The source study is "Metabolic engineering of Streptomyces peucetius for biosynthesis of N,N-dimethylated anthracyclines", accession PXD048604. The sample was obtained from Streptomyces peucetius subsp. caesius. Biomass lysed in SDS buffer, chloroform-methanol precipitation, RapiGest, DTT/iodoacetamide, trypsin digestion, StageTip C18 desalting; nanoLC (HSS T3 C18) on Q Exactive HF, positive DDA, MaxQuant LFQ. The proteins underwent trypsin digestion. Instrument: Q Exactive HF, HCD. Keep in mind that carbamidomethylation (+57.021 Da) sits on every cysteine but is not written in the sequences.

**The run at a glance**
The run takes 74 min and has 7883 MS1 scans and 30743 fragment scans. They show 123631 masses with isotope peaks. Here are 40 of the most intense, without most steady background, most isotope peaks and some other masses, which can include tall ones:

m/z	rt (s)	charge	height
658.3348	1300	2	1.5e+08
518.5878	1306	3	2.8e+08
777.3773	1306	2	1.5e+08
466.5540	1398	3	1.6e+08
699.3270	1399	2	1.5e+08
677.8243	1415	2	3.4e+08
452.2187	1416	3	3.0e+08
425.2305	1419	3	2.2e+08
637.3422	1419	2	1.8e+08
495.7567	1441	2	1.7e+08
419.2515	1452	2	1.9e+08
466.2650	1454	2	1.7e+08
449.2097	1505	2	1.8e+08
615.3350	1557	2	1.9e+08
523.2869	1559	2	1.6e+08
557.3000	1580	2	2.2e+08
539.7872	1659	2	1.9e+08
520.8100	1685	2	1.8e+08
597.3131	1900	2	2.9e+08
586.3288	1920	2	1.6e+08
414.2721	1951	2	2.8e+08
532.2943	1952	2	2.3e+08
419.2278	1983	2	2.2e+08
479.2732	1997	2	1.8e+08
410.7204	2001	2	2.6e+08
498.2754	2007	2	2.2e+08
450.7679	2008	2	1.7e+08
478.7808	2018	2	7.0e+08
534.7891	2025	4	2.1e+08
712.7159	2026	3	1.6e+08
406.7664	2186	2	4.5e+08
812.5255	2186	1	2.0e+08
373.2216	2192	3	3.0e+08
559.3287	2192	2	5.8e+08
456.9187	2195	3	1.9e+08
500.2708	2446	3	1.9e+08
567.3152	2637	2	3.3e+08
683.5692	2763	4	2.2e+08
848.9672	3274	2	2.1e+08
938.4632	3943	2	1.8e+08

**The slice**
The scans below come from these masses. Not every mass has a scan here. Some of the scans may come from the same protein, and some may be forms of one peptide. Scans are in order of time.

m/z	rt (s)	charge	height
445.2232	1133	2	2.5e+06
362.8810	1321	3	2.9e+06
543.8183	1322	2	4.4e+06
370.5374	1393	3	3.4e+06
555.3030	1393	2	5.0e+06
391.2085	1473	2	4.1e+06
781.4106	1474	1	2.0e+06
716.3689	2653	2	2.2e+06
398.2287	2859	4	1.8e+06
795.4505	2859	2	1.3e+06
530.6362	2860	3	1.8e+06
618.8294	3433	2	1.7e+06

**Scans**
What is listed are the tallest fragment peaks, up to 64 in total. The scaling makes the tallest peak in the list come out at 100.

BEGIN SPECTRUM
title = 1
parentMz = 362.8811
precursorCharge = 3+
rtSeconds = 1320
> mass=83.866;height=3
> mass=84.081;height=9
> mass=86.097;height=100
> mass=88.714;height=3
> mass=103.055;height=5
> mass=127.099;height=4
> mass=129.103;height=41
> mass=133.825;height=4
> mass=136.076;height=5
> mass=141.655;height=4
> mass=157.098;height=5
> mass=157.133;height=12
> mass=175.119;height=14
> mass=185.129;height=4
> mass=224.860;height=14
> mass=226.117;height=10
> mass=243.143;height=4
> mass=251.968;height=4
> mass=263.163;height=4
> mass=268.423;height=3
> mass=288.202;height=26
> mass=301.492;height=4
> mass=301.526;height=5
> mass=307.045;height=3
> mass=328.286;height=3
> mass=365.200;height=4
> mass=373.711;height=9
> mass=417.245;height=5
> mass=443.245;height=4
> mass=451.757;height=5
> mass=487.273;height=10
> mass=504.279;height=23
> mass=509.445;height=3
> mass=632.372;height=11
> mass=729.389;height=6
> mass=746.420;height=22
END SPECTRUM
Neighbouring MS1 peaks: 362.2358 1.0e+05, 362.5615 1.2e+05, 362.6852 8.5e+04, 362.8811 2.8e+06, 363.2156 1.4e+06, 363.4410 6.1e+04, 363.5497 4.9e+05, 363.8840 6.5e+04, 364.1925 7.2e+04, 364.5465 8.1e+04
Ions assigned:
175.12 y1
288.20 y2
417.25 y3
504.28 y4
632.37 y5
746.42 y6
373.71 y6^2
451.76 y8^2
487.27 y9^2
185.13 b2
729.39 y6-NH3
365.20 y6-NH3^2
443.25 y8-NH3^2
157.13 a2
129.10 int GV-CO
157.10 int GV
243.14 int NK
84.08 Imm-K-NH3
86.10 Imm-L/I
Candidates, best first:
#1 IAGVNKSEIR | very high
From: Sn-glycerol-3-phosphate ABC transporter ATP-binding protein UgpC (ugpC, A0ABY6I7G6)

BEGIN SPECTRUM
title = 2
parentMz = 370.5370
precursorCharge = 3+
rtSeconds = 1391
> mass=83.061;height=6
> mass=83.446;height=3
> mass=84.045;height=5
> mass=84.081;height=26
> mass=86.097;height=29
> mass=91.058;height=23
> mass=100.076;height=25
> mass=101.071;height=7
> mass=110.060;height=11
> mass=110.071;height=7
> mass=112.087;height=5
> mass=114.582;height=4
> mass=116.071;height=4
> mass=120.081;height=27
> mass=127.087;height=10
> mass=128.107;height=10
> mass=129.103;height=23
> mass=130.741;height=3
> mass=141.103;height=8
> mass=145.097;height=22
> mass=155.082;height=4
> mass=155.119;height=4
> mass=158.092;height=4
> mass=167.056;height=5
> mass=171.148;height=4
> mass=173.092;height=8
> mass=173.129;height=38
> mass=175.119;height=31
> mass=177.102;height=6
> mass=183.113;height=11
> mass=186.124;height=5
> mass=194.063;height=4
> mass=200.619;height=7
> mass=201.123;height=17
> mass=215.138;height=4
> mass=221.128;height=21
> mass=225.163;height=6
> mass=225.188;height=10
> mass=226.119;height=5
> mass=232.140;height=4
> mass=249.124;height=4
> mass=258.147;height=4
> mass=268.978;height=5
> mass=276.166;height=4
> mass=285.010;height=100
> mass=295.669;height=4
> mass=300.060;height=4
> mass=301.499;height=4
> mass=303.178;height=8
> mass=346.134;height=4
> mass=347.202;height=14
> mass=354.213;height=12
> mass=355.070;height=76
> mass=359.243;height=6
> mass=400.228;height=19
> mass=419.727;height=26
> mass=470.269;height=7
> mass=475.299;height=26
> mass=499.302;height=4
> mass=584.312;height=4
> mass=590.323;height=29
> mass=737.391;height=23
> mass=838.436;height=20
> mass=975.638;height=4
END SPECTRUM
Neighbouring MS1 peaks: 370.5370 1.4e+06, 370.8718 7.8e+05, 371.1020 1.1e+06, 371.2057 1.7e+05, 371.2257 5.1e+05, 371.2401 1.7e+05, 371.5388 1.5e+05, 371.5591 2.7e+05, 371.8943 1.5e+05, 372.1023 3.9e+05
Ions assigned:
175.12 y1
276.17 y2
347.20 y3
475.30 y4
590.32 y5
295.67 y5^2
737.39 y6
838.44 y7
419.73 y7^2
173.09 b2
158.09 y1-NH3
155.08 b2-H2O
145.10 a2
84.08 Imm-K-NH3
112.09 Imm-R-NH3
120.08 Imm-F
Candidates, best first:
#1 ATVTFDKATR | very high
From: Sn-glycerol-3-phosphate ABC transporter ATP-binding protein UgpC (ugpC, A0ABY6I7G6)

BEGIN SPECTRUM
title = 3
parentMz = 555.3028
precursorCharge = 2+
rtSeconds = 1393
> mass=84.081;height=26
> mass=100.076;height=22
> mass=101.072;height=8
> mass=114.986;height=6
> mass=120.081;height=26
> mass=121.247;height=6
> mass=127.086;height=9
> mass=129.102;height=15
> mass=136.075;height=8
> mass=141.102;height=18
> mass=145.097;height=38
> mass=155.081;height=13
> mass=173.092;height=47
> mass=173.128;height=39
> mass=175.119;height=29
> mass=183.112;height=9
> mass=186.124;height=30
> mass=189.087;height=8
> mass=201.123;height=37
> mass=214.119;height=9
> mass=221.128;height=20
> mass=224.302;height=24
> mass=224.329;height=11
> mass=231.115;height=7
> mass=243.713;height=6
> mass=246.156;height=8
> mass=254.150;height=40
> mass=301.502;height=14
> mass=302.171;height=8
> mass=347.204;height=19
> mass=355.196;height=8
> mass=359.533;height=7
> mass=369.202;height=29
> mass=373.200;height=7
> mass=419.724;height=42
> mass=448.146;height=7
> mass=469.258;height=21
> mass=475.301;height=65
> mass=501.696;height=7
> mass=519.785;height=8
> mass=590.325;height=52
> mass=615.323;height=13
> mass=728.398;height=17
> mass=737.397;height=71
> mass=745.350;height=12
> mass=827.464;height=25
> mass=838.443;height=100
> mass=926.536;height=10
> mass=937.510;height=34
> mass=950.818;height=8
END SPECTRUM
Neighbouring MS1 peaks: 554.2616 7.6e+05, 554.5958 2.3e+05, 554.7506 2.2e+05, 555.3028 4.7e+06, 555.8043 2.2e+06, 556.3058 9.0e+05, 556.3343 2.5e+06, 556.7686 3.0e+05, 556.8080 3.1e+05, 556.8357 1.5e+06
Same neutral mass as scan 2, at another charge and at about the same time. Recurring here: that scan's b2, y1, y3, y4, y5, y6, y7 and y7^2.
Ions assigned:
175.12 y1
347.20 y3
475.30 y4
590.33 y5
737.40 y6
369.20 y6^2
838.44 y7
419.72 y7^2
937.51 y8
469.26 y8^2
519.79 y9^2
173.09 b2
155.08 b2-H2O
254.15 b3-H2O
355.20 b4-H2O
373.20 b7-H2O^2
145.10 a2
173.13 int TV-CO
183.11 int TV-H2O
201.12 int TV
302.17 int TVT
84.08 Imm-K-NH3
120.08 Imm-F
Candidates, best first:
#1 ATVTFDKATR | very high
From: Sn-glycerol-3-phosphate ABC transporter ATP-binding protein UgpC (ugpC, A0ABY6I7G6)

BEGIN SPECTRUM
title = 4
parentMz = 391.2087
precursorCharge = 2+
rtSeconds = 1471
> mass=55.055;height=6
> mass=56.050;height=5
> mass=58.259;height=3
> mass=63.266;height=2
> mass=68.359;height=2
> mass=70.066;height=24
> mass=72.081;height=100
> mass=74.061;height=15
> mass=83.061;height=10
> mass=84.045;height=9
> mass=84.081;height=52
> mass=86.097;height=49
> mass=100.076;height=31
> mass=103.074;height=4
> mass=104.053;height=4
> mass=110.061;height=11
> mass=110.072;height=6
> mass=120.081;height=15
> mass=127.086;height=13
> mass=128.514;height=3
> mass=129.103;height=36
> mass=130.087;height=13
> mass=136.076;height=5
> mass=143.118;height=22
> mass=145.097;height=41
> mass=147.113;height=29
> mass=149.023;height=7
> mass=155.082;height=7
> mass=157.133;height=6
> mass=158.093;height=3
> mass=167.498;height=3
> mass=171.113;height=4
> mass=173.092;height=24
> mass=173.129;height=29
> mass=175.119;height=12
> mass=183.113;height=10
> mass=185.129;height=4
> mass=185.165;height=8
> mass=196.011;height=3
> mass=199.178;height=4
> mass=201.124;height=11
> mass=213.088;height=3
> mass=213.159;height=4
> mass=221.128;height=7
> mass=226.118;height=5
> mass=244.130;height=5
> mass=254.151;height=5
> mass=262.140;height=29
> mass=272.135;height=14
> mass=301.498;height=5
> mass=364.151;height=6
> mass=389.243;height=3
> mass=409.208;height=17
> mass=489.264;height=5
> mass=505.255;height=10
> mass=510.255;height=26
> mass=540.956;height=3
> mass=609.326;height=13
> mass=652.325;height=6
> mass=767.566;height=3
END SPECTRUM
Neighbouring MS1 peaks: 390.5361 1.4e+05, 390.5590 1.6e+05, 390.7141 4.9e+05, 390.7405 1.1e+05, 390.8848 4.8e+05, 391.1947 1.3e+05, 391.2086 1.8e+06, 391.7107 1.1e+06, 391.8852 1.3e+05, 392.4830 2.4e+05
Compared with scan 2, this peptide measures about 328.19 Da lighter. The peaks in common include scan 2's b2. Moved by the same mass: scan 2's y4 to 147.11 (y1 here), y5 to 262.14 (y2 here), y6 to 409.21 (y3 here), y7 to 510.26 (y4 here).
Ions assigned:
147.11 y1
262.14 y2
409.21 y3
510.26 y4
609.33 y5
173.09 b2
129.10 y1-H2O
130.09 y1-NH3
244.13 y2-H2O
155.08 b2-H2O
254.15 b3-H2O
145.10 a2
364.15 int TFD
72.08 Imm-V
74.06 Imm-T
84.08 Imm-K-NH3
120.08 Imm-F
Candidates, best first:
#1 ATVTFDK | very high
From: Sn-glycerol-3-phosphate ABC transporter ATP-binding protein UgpC (ugpC, A0ABY6I7G6)

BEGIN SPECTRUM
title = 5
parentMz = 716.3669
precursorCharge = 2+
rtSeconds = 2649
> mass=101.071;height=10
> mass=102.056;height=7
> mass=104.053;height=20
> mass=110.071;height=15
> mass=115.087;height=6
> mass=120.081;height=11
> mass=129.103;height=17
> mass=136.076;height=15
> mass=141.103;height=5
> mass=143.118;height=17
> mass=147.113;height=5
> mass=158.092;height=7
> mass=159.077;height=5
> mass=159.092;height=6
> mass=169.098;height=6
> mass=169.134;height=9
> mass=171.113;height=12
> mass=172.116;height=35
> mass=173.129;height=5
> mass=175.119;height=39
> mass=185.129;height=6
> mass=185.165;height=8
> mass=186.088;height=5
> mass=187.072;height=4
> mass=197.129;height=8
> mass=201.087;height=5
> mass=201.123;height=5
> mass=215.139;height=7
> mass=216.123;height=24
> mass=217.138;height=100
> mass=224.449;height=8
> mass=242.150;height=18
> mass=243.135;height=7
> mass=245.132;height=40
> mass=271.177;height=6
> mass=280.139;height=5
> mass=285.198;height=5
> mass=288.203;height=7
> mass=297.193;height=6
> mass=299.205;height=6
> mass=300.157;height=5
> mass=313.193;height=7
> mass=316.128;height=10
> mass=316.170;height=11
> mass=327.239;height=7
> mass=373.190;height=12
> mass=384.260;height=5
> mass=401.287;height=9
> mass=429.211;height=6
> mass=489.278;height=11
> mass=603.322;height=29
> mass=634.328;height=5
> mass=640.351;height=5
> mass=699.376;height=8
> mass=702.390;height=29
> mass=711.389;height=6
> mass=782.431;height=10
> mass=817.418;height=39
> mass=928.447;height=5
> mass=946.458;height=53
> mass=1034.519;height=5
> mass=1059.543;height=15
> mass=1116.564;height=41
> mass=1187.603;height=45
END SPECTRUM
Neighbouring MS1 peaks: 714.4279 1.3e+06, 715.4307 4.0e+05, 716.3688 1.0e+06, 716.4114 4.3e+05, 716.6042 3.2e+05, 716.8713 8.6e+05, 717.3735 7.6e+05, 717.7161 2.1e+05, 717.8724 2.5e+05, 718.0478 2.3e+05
Ions assigned:
175.12 y1
288.20 y2
489.28 y5
603.32 y6
702.39 y7
817.42 y8
946.46 y9
1059.54 y10
1116.56 y11
1187.60 y12
245.13 b2
316.17 b3
373.19 b4
158.09 y1-NH3
271.18 y2-NH3
928.45 y9-H2O
217.14 a2
143.12 int GL-CO
171.11 int GL
173.13 int SI-CO
185.13 int LA
201.12 int SI
215.14 int LE-CO
242.15 int LAG
243.14 int LE
300.16 int GLE
102.06 Imm-E
104.05 Imm-M
Candidates, best first:
#1 MLAGLEDVNGGSIR | very high
From: Sn-glycerol-3-phosphate ABC transporter ATP-binding protein UgpC (ugpC, A0ABY6I7G6)

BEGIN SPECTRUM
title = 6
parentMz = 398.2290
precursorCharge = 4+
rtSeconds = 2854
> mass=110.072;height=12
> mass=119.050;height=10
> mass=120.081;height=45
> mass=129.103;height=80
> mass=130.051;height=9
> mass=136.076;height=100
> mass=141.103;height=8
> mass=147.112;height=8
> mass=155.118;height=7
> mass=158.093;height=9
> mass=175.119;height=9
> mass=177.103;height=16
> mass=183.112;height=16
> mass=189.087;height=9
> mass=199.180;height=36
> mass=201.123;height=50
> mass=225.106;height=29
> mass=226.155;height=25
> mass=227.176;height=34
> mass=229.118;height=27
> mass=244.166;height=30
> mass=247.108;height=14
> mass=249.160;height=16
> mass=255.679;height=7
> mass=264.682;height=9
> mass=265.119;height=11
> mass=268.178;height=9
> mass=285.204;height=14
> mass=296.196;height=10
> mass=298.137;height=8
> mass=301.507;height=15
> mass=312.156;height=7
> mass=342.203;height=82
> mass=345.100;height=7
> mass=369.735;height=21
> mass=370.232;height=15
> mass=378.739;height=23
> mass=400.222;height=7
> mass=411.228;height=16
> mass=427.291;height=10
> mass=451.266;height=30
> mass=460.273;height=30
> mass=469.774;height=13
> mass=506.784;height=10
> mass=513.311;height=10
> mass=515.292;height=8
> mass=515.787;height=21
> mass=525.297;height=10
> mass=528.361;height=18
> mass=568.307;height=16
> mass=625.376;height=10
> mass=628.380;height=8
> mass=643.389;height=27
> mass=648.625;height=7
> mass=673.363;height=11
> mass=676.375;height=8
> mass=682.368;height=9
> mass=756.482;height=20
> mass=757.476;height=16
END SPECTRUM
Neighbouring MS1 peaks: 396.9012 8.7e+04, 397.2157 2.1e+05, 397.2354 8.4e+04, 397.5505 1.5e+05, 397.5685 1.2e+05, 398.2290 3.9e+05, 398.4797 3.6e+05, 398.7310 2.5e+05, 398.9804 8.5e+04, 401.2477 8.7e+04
Ions assigned:
147.11 y1
244.17 y2
528.36 y4
264.68 y4^2
643.39 y5
756.48 y6
378.74 y6^2
460.27 y7^2
568.31 y9^2
682.37 y11^2
227.18 b2
342.20 b3
129.10 y1-H2O
226.16 y2-H2O
625.38 y5-H2O
369.74 y6-H2O^2
370.23 y6-NH3^2
451.27 y7-H2O^2
515.79 y8-H2O^2
673.36 y11-H2O^2
199.18 a2
183.11 int LS-H2O
201.12 int LS
229.12 int LD
285.20 int RK
136.08 Imm-Y
Candidates, best first:
#1 ILDLSEYLDRKPK | very high
From: Sn-glycerol-3-phosphate ABC transporter ATP-binding protein UgpC (ugpC, A0ABY6I7G6)

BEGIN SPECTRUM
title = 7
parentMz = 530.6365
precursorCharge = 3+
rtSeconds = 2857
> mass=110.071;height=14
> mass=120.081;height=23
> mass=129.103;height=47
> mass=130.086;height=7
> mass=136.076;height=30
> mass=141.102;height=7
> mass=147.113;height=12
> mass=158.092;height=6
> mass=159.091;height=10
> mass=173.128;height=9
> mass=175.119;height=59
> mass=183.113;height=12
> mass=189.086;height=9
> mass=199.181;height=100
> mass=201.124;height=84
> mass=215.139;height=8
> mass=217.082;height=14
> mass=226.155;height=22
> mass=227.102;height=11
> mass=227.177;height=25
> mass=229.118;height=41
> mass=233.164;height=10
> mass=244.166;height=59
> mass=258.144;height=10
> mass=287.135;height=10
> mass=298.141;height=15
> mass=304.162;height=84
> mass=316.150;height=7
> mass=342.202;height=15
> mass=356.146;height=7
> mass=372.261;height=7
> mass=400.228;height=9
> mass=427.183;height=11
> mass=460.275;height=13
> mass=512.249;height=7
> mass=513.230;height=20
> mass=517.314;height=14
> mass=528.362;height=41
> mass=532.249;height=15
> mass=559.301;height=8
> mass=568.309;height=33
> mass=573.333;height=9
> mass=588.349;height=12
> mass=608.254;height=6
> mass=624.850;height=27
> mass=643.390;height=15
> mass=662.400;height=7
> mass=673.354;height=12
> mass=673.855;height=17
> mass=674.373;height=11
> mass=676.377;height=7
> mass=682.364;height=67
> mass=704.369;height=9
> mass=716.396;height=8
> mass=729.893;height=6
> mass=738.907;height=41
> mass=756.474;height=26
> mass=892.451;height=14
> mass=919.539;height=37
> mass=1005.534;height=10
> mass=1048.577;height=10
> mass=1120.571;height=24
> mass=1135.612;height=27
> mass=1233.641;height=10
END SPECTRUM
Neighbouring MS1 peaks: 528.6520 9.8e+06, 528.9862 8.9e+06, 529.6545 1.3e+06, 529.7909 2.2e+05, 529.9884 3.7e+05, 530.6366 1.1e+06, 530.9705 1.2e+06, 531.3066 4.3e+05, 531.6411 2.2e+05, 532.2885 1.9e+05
The same neutral mass as scan 6, in a different charge state and at about the same time. Recurring here: scan 6's y1, y2, y4, y5, y6, y7^2, y9^2 and y11^2.
Ions assigned:
147.11 y1
244.17 y2
372.26 y3
528.36 y4
643.39 y5
756.47 y6
919.54 y7
460.28 y7^2
1048.58 y8
1135.61 y9
568.31 y9^2
624.85 y10^2
682.36 y11^2
738.91 y12^2
227.18 b2
342.20 b3
129.10 y1-H2O
130.09 y1-NH3
226.16 y2-H2O
559.30 y9-H2O^2
673.35 y11-H2O^2
673.86 y11-NH3^2
199.18 a2
173.13 int LS-CO
183.11 int LS-H2O
189.09 int SE-CO
201.12 int LS
217.08 int SE
229.12 int LD
298.14 int DLS-H2O
316.15 int DLS
400.23 int DRK
136.08 Imm-Y
Candidates, best first:
#1 ILDLSEYLDRKPK | very high
From: Sn-glycerol-3-phosphate ABC transporter ATP-binding protein UgpC (ugpC, A0ABY6I7G6)

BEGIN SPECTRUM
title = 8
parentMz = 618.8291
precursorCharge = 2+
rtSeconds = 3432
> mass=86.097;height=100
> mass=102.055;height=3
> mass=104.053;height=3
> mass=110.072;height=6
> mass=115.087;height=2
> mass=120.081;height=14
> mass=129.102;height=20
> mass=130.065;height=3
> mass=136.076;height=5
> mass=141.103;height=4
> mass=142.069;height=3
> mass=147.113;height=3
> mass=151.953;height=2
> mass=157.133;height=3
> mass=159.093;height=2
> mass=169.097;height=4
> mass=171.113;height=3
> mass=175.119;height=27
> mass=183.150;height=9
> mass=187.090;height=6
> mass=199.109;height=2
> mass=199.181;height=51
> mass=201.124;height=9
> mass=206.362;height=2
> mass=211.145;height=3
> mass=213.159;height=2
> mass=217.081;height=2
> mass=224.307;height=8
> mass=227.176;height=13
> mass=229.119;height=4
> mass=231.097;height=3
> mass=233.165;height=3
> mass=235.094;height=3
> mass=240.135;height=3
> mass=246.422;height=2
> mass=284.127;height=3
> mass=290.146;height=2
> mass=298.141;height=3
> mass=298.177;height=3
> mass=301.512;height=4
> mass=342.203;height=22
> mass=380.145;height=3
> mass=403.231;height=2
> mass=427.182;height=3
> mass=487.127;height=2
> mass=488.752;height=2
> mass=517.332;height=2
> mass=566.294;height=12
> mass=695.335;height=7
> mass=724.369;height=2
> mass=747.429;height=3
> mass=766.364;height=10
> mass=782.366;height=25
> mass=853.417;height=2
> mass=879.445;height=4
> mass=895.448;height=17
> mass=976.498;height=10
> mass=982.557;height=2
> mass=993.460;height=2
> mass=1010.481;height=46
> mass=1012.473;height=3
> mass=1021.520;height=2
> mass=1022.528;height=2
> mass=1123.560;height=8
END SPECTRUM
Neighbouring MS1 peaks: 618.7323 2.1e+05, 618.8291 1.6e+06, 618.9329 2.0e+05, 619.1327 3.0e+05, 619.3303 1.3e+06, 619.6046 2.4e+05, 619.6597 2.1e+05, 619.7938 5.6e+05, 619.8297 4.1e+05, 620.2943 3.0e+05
Against scan 6, the neutral mass is about 353.24 Da lighter. The peaks in common include that scan's b2 and b3. Moved by the same mass: that scan's y4 to 175.12 (y1 here), y5 to 290.15 (y2 here), y6 to 403.23 (y3 here).
Ions assigned:
175.12 y1
290.15 y2
403.23 y3
566.29 y4
695.34 y5
782.37 y6
895.45 y7
1010.48 y8
1123.56 y9
227.18 b2
342.20 b3
993.46 y8-NH3
199.18 a2
201.12 int LS
217.08 int SE
229.12 int LD
380.15 int SEY
86.10 Imm-L/I
102.06 Imm-E
136.08 Imm-Y
Candidates, best first:
#1 ILDLSEYLDR | very high
From: Sn-glycerol-3-phosphate ABC transporter ATP-binding protein UgpC (ugpC, A0ABY6I7G6)

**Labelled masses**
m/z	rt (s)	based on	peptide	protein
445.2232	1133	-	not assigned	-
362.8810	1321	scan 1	IAGVNKSEIR	ugpC
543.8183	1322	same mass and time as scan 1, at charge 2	IAGVNKSEIR	ugpC
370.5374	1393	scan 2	ATVTFDKATR	ugpC
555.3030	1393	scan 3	ATVTFDKATR	ugpC
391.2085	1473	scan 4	ATVTFDK	ugpC
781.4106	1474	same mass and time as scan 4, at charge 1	ATVTFDK	ugpC
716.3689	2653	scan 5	MLAGLEDVNGGSIR	ugpC
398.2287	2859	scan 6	ILDLSEYLDRKPK	ugpC
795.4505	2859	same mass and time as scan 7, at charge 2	ILDLSEYLDRKPK	ugpC
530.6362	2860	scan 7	ILDLSEYLDRKPK	ugpC
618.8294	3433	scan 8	ILDLSEYLDR	ugpC

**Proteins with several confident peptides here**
- Scans 1, 2, 3, 4, 5, 6, 7 and 8: 6 peptides of Sn-glycerol-3-phosphate ABC transporter ATP-binding protein UgpC (ugpC, A0ABY6I7G6). These scans cover residues 2-11, 50-63, 104-113 and 122-134 of its 374 residues.